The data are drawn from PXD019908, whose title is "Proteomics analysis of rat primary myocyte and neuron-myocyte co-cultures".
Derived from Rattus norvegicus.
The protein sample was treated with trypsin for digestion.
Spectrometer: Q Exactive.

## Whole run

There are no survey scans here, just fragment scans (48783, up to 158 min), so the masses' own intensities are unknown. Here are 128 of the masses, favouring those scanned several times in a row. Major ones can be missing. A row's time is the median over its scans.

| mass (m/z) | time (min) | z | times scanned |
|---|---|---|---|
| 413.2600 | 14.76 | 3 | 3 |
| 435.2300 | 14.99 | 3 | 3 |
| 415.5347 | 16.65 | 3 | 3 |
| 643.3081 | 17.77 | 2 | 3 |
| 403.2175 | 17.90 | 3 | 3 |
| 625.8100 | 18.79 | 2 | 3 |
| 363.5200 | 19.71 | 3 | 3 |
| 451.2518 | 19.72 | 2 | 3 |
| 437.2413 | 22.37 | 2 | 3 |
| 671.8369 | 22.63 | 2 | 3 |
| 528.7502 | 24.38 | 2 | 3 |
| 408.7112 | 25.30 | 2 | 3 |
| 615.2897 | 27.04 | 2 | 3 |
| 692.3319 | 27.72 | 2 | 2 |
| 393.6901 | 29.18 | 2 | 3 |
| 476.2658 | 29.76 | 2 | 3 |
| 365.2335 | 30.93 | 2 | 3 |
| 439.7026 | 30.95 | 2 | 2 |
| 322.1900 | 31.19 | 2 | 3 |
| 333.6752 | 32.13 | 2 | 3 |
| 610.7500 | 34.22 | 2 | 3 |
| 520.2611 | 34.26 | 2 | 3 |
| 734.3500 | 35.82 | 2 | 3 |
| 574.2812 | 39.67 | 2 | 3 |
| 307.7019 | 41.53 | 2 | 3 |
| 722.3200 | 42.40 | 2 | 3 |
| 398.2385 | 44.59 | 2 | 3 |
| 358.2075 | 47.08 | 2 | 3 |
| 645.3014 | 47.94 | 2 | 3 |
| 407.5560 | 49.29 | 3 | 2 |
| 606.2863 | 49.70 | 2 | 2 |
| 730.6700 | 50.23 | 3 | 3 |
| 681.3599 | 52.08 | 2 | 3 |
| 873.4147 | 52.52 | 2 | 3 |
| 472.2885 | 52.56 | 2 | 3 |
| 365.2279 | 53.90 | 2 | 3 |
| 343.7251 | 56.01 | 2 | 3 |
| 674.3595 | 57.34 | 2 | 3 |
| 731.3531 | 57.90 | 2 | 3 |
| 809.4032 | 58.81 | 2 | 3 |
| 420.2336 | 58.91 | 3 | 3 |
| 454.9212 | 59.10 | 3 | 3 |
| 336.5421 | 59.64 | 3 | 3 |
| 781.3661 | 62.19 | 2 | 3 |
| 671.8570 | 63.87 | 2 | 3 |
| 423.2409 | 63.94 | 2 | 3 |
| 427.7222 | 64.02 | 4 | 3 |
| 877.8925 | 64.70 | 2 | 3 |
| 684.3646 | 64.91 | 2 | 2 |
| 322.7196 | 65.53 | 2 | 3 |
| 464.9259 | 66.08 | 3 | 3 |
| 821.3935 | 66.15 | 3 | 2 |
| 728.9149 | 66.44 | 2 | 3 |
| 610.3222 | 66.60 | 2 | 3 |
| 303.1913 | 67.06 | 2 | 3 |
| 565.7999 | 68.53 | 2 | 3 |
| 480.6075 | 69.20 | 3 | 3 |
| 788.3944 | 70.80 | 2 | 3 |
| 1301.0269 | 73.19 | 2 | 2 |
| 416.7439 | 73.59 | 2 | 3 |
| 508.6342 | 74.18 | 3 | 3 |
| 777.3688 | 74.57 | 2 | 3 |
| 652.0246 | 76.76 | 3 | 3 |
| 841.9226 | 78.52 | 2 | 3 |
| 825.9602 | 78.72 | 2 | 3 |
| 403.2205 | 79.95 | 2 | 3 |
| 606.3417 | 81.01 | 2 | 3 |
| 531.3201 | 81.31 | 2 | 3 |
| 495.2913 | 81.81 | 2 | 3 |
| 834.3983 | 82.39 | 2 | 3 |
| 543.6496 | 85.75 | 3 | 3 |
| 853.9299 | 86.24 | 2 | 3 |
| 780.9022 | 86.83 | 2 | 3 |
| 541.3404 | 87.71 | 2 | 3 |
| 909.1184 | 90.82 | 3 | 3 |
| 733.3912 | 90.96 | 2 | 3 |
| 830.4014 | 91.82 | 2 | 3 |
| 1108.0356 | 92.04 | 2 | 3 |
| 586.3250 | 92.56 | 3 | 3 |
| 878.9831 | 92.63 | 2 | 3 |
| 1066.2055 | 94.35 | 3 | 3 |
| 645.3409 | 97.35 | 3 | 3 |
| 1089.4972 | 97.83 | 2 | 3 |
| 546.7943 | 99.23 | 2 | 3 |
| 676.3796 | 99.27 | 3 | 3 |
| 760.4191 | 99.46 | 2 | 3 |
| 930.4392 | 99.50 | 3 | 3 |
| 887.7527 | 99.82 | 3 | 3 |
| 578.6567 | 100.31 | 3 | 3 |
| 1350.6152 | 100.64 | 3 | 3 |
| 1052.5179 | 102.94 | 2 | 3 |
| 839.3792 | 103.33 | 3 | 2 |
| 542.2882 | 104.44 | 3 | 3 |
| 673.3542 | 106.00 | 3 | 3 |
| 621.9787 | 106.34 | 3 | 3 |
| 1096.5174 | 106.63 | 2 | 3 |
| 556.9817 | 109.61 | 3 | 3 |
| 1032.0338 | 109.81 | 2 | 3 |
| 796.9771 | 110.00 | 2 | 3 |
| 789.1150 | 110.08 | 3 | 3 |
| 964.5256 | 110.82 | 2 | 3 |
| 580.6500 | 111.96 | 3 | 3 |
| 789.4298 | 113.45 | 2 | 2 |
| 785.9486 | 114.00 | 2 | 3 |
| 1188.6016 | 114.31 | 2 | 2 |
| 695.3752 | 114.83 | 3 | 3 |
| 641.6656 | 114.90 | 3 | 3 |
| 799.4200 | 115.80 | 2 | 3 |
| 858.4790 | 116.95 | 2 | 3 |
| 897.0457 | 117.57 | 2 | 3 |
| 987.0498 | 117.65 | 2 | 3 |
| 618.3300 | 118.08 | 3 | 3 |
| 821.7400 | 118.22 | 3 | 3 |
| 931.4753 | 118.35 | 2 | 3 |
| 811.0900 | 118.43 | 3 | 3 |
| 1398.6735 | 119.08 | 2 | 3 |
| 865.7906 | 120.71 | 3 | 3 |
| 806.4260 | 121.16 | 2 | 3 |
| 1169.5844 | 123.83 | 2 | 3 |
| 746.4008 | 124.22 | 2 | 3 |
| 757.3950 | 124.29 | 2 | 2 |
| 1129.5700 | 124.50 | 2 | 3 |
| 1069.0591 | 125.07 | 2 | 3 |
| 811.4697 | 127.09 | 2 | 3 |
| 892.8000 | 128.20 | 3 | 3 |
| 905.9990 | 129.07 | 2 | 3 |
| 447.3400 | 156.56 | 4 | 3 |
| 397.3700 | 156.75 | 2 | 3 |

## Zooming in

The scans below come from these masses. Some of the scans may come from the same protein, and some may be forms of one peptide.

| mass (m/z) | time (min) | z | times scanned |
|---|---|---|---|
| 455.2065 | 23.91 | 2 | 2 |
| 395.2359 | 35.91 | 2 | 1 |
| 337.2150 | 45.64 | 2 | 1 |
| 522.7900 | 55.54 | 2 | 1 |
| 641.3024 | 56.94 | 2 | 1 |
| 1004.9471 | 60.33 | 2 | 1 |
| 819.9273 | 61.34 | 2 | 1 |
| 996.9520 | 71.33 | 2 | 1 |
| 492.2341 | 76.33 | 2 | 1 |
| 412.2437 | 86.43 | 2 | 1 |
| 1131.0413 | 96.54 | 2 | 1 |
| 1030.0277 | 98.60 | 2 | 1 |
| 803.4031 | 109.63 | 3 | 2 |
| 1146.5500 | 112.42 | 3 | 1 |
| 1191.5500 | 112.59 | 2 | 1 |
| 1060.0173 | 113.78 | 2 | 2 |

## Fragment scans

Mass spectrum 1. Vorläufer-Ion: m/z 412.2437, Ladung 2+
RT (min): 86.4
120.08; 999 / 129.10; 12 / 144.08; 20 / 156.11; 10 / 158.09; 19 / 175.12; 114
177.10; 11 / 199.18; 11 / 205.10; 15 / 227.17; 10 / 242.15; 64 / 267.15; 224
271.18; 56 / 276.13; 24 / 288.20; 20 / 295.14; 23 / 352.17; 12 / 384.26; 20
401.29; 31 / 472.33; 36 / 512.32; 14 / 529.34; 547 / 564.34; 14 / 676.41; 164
Possible sequences:
1. FFGALLR, probability 0.99
Source protein: Prolyl 3-hydroxylase 1 (P3h1, Q9R1J8)
What each peak is:
m/z 120.08: imm F
m/z 158.09: y_1-NH3
m/z 175.12: y_1
m/z 177.10: internal-FG-CO
m/z 199.18: internal-LL-CO
m/z 205.10: internal-FG
m/z 227.17: internal-LL
m/z 242.15: internal-GAL
m/z 267.15: a_2
m/z 271.18: y_2-NH3
m/z 276.13: internal-FGA
m/z 288.20: y_2
m/z 295.14: b_2
m/z 352.17: b_3
m/z 384.26: y_3-NH3
m/z 401.29: y_3
m/z 472.33: y_4
m/z 512.32: y_5-NH3
m/z 529.34: y_5
m/z 676.41: y_6

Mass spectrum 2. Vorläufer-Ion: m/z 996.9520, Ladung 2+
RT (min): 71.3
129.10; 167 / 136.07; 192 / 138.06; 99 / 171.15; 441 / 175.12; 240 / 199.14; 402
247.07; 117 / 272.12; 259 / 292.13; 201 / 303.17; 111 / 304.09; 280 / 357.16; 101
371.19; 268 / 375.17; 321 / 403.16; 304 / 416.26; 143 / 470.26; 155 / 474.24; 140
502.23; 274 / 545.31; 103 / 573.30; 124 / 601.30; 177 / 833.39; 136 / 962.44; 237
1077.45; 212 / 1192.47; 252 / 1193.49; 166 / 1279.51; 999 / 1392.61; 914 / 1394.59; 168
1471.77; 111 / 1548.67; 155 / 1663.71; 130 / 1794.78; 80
Possible sequences:
1. VVMDGVISDDEC(+57.02)QELQR, probability 0.99
Source protein: Prolyl 3-hydroxylase 1 (P3h1, Q9R1J8)
What each peak is:
m/z 171.15: a_2
m/z 175.12: y_1
m/z 199.14: b_2
m/z 247.07: internal-MD
m/z 272.12: internal-DGV
m/z 303.17: y_2
m/z 304.09: internal-MDG
m/z 403.16: internal-VMDG
m/z 416.26: y_3
m/z 502.23: b_5
m/z 545.31: y_4
m/z 573.30: a_6
m/z 601.30: b_6
m/z 833.39: y_6
m/z 962.44: y_7
m/z 1077.45: y_8
m/z 1192.47: y_9
m/z 1279.51: y_10
m/z 1392.61: y_11
m/z 1548.67: y_13
m/z 1663.71: y_14
m/z 1794.78: y_15

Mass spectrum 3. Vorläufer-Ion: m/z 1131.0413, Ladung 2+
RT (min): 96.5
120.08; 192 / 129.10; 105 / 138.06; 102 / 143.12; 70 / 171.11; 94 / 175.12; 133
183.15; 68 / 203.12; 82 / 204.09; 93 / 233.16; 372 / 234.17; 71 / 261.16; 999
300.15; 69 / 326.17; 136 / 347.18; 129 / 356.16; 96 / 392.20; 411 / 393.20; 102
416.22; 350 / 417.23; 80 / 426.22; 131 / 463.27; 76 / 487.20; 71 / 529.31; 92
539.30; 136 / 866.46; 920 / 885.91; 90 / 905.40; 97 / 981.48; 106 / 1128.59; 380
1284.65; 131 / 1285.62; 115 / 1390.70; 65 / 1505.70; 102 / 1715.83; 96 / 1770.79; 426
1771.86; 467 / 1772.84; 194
Possible sequences:
1. FIMVPSGNMGVFDPTEIHNR, probability 0.90
Source protein: Similar to Protein HSPC163 (Predicted), isoform CRA_b (RGD1559740_predicted, A6JGJ4)
What each peak is:
m/z 120.08: imm F
m/z 175.12: y_1
m/z 233.16: a_2
m/z 261.16: b_2
m/z 392.20: b_3
m/z 426.22: y_3
m/z 487.20: internal-PSGNM
m/z 539.30: y_4
m/z 866.46: y_7
m/z 885.91: y_16++
m/z 981.48: y_8
m/z 1284.65: y_11
m/z 1770.79: y_16

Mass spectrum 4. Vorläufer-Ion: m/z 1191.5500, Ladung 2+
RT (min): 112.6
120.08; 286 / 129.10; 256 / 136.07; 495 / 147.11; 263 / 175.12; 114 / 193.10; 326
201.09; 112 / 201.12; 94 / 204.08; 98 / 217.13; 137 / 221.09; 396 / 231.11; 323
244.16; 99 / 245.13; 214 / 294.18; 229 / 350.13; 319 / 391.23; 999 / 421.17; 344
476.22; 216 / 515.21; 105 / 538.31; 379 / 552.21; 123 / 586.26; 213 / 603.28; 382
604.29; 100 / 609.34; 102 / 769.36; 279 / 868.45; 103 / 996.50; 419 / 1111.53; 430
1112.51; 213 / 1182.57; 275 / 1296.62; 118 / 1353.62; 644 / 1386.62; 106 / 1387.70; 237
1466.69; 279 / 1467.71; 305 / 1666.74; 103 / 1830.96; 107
Possible sequences:
1. GYEAMYSLLGNAN(+0.98)GAVC(+57.02)AFPFK isolated at M+1, probability 0.90
Source protein: Macrophage mannose receptor 1 (Mrc1, D3ZD31)
What each peak is:
m/z 120.08: imm F
m/z 129.10: y_1-H2O
m/z 136.07: imm Y
m/z 147.11: y_1
m/z 193.10: a_2
m/z 201.09: internal-EA
m/z 201.12: internal-SL
m/z 217.13: internal-FP-CO
m/z 221.09: b_2
m/z 245.13: internal-FP
m/z 294.18: y_2
m/z 350.13: b_3
m/z 391.23: y_3
m/z 421.17: b_4
m/z 538.31: y_4
m/z 552.21: b_5
m/z 609.34: y_5
m/z 769.36: y_6
m/z 868.45: y_7
m/z 996.50: y_9
m/z 1111.53: y_10
m/z 1182.57: y_11
m/z 1296.62: y_12
m/z 1353.62: y_13
m/z 1466.69: y_14
m/z 1467.71: y_14 iso1

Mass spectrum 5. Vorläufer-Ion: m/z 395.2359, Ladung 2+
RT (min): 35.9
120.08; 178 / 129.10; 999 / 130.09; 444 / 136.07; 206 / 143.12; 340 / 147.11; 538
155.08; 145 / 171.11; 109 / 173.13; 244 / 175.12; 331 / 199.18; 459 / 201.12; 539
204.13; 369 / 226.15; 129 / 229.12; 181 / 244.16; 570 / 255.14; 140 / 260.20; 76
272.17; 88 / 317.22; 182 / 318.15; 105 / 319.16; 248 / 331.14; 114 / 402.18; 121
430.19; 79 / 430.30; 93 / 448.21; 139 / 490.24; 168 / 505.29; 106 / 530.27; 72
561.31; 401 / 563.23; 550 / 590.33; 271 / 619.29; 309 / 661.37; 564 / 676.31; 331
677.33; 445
Possible sequences:
1. KAC(+57.02)IGLK, probability 0.99
Source protein: Macrophage mannose receptor 1 (Mrc1, D3ZD31)
What each peak is:
m/z 129.10: y_1-H2O
m/z 130.09: y_1-NH3
m/z 147.11: y_1
m/z 260.20: y_2
m/z 317.22: y_3
m/z 331.14: internal-C(+57.02)IG
m/z 430.30: y_4
m/z 530.27: b_5
m/z 590.33: y_5
m/z 661.37: y_6

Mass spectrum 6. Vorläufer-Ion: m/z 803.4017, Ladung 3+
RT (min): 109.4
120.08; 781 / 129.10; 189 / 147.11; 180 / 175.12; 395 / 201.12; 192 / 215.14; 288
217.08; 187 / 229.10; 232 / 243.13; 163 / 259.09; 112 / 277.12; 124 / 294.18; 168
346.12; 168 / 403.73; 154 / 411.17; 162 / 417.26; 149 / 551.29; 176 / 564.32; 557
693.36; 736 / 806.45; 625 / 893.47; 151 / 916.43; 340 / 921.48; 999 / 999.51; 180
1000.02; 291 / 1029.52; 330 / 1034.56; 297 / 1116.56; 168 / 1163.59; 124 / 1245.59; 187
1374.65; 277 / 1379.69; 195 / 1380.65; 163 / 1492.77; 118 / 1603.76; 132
Possible sequences:
1. C(+39.99)LGPPSAHLLSEELDLEFNKR, probability 0.70
Source protein: Prolyl 3-hydroxylase 1 (P3h1, Q9R1J8), if the peptide is right
What each peak is:
m/z 120.08: imm F
m/z 175.12: y_1
m/z 201.12: internal-LS
m/z 215.14: internal-EL-CO
m/z 217.08: internal-SE
m/z 229.10: a_2
m/z 243.13: internal-EL
m/z 259.09: internal-EE
m/z 277.12: internal-EF
m/z 346.12: internal-SEE
m/z 403.73: y_6++
m/z 411.17: b_4
m/z 417.26: y_3
m/z 564.32: y_4
m/z 693.36: y_5
m/z 806.45: y_6
m/z 916.43: b_9
m/z 921.48: y_7
m/z 999.51: y_17++
m/z 1000.02: y_17++ iso1
m/z 1029.52: b_10
m/z 1034.56: y_8
m/z 1116.56: b_11
m/z 1163.59: y_9
m/z 1245.59: b_12
m/z 1374.65: b_13
m/z 1379.69: y_11
m/z 1492.77: y_12

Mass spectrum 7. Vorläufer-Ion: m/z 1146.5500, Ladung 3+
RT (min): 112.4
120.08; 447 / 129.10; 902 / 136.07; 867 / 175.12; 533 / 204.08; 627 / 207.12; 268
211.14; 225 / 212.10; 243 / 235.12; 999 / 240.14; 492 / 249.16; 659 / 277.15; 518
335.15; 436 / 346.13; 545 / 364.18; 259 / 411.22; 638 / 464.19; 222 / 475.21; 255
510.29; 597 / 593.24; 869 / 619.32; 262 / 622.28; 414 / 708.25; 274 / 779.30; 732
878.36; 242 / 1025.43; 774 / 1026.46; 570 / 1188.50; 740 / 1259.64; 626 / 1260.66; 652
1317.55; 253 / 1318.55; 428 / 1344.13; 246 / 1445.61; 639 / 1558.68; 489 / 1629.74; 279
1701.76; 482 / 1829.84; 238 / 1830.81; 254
Possible sequences:
1. LYSEEKPLEAVPHLEAALQEYFVADEEC(+57.02)R isolated at M+2, probability 0.98
Source protein: Prolyl 3-hydroxylase 1 (P3h1, Q9R1J8)
What each peak is:
m/z 120.08: imm F
m/z 136.07: imm Y
m/z 175.12: y_1
m/z 207.12: internal-PH-CO
m/z 211.14: internal-PL
m/z 235.12: internal-PH
m/z 249.16: a_2
m/z 277.15: b_2
m/z 335.15: y_2
m/z 346.13: y_5-NH3++
m/z 364.18: b_3
m/z 411.22: internal-PLEA
m/z 464.19: y_3
m/z 475.21: b_4-H2O
m/z 510.29: internal-PLEAV
m/z 593.24: y_4
m/z 619.32: internal-PHLEAA
m/z 622.28: b_5
m/z 708.25: y_5
m/z 779.30: y_6
m/z 878.36: y_7
m/z 1025.43: y_8
m/z 1188.50: y_9
m/z 1259.64: b_11
m/z 1317.55: y_10
m/z 1318.55: y_10 iso1
m/z 1445.61: y_11
m/z 1558.68: y_12
m/z 1629.74: y_13

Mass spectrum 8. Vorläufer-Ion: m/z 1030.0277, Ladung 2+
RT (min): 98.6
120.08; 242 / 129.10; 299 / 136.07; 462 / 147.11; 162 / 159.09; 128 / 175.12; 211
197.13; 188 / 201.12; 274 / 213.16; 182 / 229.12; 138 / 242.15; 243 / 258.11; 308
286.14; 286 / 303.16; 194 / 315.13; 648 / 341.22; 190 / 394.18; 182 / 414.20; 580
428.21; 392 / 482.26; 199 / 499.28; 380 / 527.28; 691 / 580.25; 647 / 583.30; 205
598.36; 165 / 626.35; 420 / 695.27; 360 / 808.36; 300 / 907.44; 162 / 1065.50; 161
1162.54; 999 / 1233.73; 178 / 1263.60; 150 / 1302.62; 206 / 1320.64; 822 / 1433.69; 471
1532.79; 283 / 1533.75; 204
Possible sequences:
1. VGEQIVIGTPGTVLDWC(+57.02)SK, probability 0.99
Source protein: RNA helicase (Q64LD0)
What each peak is:
m/z 129.10: a_2
m/z 147.11: y_1
m/z 159.09: imm W
m/z 201.12: internal-TV
m/z 213.16: internal-IV
m/z 229.12: internal-LD
m/z 242.15: internal-QI
m/z 258.11: internal-EQ
m/z 286.14: b_3
m/z 315.13: internal-GEQ
m/z 341.22: internal-QIV
m/z 394.18: y_3
m/z 414.20: b_4
m/z 428.21: internal-GEQI
m/z 527.28: b_5
m/z 580.25: y_4
m/z 598.36: a_6
m/z 626.35: b_6
m/z 695.27: y_5
m/z 808.36: y_6
m/z 907.44: y_7
m/z 1065.50: y_9
m/z 1162.54: y_10
m/z 1263.60: y_11
m/z 1302.62: y_12-H2O
m/z 1320.64: y_12
m/z 1433.69: y_13
m/z 1532.79: y_14

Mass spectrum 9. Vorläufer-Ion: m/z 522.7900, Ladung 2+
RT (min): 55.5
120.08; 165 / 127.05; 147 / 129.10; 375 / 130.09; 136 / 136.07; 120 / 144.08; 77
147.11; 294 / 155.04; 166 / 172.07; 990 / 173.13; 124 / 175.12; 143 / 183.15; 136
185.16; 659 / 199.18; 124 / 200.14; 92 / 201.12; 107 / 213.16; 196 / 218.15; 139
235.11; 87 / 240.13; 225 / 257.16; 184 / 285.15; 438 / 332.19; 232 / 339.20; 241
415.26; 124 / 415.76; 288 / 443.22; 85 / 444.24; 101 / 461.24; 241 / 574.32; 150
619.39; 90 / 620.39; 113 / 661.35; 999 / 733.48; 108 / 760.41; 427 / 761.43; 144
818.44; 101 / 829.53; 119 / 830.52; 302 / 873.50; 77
Possible sequences:
1. GNLVSIENAK, probability 0.90
Source protein: Macrophage mannose receptor 1 (Mrc1, D3ZD31)
What each peak is:
m/z 129.10: y_1-H2O
m/z 130.09: y_1-NH3
m/z 147.11: y_1
m/z 155.04: b_2-NH3
m/z 172.07: b_2
m/z 185.16: internal-LV-CO
m/z 200.14: y_2-H2O
m/z 201.12: y_2-NH3
m/z 213.16: internal-LV
m/z 218.15: y_2
m/z 257.16: a_3
m/z 285.15: b_3
m/z 332.19: y_3
m/z 443.22: y_4-H2O
m/z 461.24: y_4
m/z 574.32: y_5
m/z 661.35: y_6
m/z 760.41: y_7
m/z 873.50: y_8

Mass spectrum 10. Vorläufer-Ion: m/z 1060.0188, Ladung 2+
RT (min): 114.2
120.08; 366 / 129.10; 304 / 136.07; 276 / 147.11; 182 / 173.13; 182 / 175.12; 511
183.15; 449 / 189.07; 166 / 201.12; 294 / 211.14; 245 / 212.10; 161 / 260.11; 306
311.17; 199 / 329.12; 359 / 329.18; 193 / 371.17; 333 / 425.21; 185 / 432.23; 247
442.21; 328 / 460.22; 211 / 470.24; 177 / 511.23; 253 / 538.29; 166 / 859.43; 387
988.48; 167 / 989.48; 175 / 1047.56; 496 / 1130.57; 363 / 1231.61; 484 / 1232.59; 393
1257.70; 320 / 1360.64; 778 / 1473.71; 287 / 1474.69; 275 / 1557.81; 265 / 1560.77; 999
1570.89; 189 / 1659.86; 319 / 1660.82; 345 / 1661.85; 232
Possible sequences:
1. MGASLVSIETAAESSFLSYR, probability 0.99
Source protein: Macrophage mannose receptor 1 (Mrc1, D3ZD31)
What each peak is:
m/z 120.08: imm F
m/z 136.07: imm Y
m/z 173.13: internal-SL-CO
m/z 175.12: y_1
m/z 189.07: b_2
m/z 201.12: internal-SL
m/z 260.11: b_3
m/z 329.12: b_4-H2O
m/z 329.18: internal-GASL
m/z 425.21: y_3
m/z 432.23: a_5
m/z 442.21: b_5-H2O
m/z 460.22: b_5
m/z 538.29: y_4
m/z 859.43: y_7
m/z 988.48: y_8
m/z 989.48: b_10
m/z 1130.57: y_10
m/z 1231.61: y_11
m/z 1360.64: y_12
m/z 1473.71: y_13
m/z 1560.77: y_14

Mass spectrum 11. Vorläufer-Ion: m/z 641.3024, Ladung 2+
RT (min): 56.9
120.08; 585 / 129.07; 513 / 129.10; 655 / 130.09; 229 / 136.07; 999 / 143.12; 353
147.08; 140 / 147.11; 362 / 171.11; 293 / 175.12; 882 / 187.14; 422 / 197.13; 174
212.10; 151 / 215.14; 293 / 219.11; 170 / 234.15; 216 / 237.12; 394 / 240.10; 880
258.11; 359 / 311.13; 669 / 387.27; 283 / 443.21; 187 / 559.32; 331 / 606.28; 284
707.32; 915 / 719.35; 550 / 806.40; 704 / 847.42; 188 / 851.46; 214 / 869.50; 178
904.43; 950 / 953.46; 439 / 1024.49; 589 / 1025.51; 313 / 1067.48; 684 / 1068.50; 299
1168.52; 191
Possible sequences:
1. EQAFVTYHMR, probability 0.99
Source protein: Macrophage mannose receptor 1 (Mrc1, D3ZD31)
What each peak is:
m/z 120.08: imm F
m/z 136.07: imm Y
m/z 175.12: y_1
m/z 219.11: internal-AF
m/z 240.10: b_2-H2O
m/z 258.11: b_2
m/z 311.13: b_3-H2O
m/z 443.21: y_3
m/z 606.28: y_4
m/z 707.32: y_5
m/z 806.40: y_6
m/z 953.46: y_7
m/z 1024.49: y_8

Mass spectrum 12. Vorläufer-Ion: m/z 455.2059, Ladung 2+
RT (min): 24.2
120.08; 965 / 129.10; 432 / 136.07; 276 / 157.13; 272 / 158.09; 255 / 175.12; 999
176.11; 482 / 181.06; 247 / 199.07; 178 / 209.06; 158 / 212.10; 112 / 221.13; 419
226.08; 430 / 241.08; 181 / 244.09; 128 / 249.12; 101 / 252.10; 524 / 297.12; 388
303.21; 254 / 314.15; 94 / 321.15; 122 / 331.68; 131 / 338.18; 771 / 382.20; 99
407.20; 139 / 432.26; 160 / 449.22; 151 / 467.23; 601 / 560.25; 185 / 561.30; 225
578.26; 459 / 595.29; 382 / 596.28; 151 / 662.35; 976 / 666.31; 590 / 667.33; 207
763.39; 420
Possible sequences:
1. ENAQEYR, probability 0.99
Source protein: Prolyl 3-hydroxylase 1 (P3h1, Q9R1J8)
What each peak is:
m/z 136.07: imm Y
m/z 158.09: y_1-NH3
m/z 175.12: y_1
m/z 226.08: b_2-H2O
m/z 244.09: b_2
m/z 297.12: b_3-H2O
m/z 314.15: internal-NAQ
m/z 321.15: y_2-NH3
m/z 338.18: y_2
m/z 449.22: y_3-H2O
m/z 467.23: y_3
m/z 578.26: y_4-NH3
m/z 595.29: y_4
m/z 666.31: y_5

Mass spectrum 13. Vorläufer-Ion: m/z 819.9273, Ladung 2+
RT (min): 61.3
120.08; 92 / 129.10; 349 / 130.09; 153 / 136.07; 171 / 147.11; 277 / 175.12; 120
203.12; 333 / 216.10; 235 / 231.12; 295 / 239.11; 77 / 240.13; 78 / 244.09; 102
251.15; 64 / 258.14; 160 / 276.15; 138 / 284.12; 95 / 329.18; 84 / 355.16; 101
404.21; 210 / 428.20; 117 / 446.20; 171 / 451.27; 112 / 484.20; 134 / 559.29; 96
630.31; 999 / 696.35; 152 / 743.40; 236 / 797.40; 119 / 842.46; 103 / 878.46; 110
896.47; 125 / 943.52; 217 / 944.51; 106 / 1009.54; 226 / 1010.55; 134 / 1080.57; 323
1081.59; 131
Possible sequences:
1. MVSQIHTVIPEGAEK, probability 0.99
Source protein: Macrophage mannose receptor 1 (Mrc1, D3ZD31)
What each peak is:
m/z 129.10: y_1-H2O
m/z 130.09: y_1-NH3
m/z 147.11: y_1
m/z 203.12: a_2
m/z 216.10: internal-SQ
m/z 231.12: b_2
m/z 239.11: internal-HT
m/z 251.15: internal-IH
m/z 258.14: y_2-H2O
m/z 276.15: y_2
m/z 329.18: y_3-H2O
m/z 355.16: internal-PEGA
m/z 404.21: y_4
m/z 428.20: b_4-H2O
m/z 446.20: b_4
m/z 451.27: internal-IHTV
m/z 559.29: b_5
m/z 630.31: y_6
m/z 696.35: b_6
m/z 743.40: y_7
m/z 797.40: b_7
m/z 842.46: y_8
m/z 878.46: b_8-H2O
m/z 896.47: b_8
m/z 943.52: y_9
m/z 1009.54: b_9
m/z 1080.57: y_10

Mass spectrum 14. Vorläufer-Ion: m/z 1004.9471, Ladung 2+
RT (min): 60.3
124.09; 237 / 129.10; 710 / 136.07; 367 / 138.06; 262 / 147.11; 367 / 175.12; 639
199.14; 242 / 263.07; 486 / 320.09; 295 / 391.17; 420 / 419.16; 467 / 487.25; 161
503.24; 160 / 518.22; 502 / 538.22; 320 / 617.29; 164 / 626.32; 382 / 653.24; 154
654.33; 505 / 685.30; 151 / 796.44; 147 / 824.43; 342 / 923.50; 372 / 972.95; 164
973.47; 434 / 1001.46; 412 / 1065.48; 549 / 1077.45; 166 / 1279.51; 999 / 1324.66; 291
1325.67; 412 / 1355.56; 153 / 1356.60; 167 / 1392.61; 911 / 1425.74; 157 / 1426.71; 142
Relative to scan 2, this peptide measures about 15.99 Da heavier. Recurring here: that scan's b_2, y_1, y_8 and y_10. Moved by the same mass: scan 2's b_5 to 518.22, b_6 to 617.29.
Possible sequences:
1. VVM(+15.99)DGVISDDEC(+57.02)QELQR, probability 0.90
Source protein: Prolyl 3-hydroxylase 1 (P3h1, Q9R1J8)
What each peak is:
m/z 175.12: y_1
m/z 199.14: b_2
m/z 518.22: b_5
m/z 617.29: b_6
m/z 1077.45: y_8
m/z 1279.51: y_10

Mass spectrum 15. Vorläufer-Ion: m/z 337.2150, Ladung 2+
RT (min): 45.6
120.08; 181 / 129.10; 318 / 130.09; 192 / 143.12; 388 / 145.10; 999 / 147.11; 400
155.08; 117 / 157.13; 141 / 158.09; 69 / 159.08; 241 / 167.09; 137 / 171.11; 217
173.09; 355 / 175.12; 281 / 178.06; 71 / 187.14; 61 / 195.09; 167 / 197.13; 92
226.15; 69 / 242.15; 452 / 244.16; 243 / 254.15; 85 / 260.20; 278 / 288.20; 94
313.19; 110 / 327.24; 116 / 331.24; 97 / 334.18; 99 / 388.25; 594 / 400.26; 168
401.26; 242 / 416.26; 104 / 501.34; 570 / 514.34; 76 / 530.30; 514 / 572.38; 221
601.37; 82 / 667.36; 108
Possible sequences:
1. TAIGALK, probability 0.99
Source protein: 26S proteasome non-ATPase regulatory subunit 13 (Psmd13, B0BN93)
What each peak is:
m/z 129.10: y_1-H2O
m/z 130.09: y_1-NH3
m/z 143.12: internal-IG-CO
m/z 145.10: a_2
m/z 147.11: y_1
m/z 155.08: b_2-H2O
m/z 171.11: internal-IG
m/z 173.09: b_2
m/z 242.15: internal-AIG
m/z 260.20: y_2
m/z 313.19: internal-AIGA
m/z 331.24: y_3
m/z 388.25: y_4
m/z 501.34: y_5
m/z 572.38: y_6

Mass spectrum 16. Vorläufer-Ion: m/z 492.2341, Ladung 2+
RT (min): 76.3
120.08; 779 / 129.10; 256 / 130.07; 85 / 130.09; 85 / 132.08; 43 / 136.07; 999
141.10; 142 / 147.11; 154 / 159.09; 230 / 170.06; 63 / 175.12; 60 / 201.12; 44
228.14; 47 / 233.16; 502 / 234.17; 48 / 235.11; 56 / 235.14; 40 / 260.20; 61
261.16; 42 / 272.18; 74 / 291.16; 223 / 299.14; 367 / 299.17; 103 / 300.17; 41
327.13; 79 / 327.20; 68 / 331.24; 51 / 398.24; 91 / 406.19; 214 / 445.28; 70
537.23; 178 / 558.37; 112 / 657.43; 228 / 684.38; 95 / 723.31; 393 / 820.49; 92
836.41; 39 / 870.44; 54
Possible sequences:
1. FIWMDGSK, probability 0.99
Source protein: Macrophage mannose receptor 1 (Mrc1, D3ZD31)
What each peak is:
m/z 120.08: imm F
m/z 129.10: y_1-H2O
m/z 130.09: y_1-NH3
m/z 147.11: y_1
m/z 159.09: imm W
m/z 233.16: a_2
m/z 261.16: b_2
m/z 272.18: internal-IW-CO
m/z 291.16: y_3
m/z 300.17: internal-IW
m/z 406.19: y_4
m/z 537.23: y_5
m/z 723.31: y_6
m/z 836.41: y_7

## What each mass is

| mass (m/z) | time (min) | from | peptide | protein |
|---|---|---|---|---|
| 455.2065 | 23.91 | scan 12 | ENAQEYR | P3h1 |
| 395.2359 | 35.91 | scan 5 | KAC(+57.02)IGLK | Mrc1 |
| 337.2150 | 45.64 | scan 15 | TAIGALK | Psmd13 |
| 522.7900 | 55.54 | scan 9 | GNLVSIENAK | Mrc1 |
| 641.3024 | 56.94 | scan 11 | EQAFVTYHMR | Mrc1 |
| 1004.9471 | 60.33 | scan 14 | VVM(+15.99)DGVISDDEC(+57.02)QELQR | P3h1 |
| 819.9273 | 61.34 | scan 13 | MVSQIHTVIPEGAEK | Mrc1 |
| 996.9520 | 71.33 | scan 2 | VVMDGVISDDEC(+57.02)QELQR | P3h1 |
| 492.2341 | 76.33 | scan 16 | FIWMDGSK | Mrc1 |
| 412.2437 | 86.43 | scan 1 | FFGALLR | P3h1 |
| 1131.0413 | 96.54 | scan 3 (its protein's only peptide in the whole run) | FIMVPSGNMGVFDPTEIHNR | Similar to Protein HSPC163 (Predicted), isoform CRA_b (A6JGJ4) (rests on one peptide) |
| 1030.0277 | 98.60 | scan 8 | VGEQIVIGTPGTVLDWC(+57.02)SK | RNA helicase (Q64LD0) |
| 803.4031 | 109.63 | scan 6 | C(+39.99)LGPPSAHLLSEELDLEFNKR (uncertain) | P3h1, if the peptide is right |
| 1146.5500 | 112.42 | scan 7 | LYSEEKPLEAVPHLEAALQEYFVADEEC(+57.02)R isolated at M+2 | P3h1 |
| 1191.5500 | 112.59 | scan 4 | GYEAMYSLLGNAN(+0.98)GAVC(+57.02)AFPFK isolated at M+1 | Mrc1 |
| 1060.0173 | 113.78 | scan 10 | MGASLVSIETAAESSFLSYR | Mrc1 |

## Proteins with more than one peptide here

- Scans 1, 2, 7, 12 and 14: 4 peptides of Prolyl 3-hydroxylase 1 (P3h1, Q9R1J8). These scans cover residues 101-107, 207-235, 352-358 and 464-480 of its 728 residues. Scan 6 may belong here too.
- Scans 4, 5, 9, 10, 11, 13 and 16: 7 peptides of Macrophage mannose receptor 1 (Mrc1, D3ZD31). These scans cover residues 159-180, 495-509, 879-886, 981-1007 and 1272-1291 of its 1463 residues.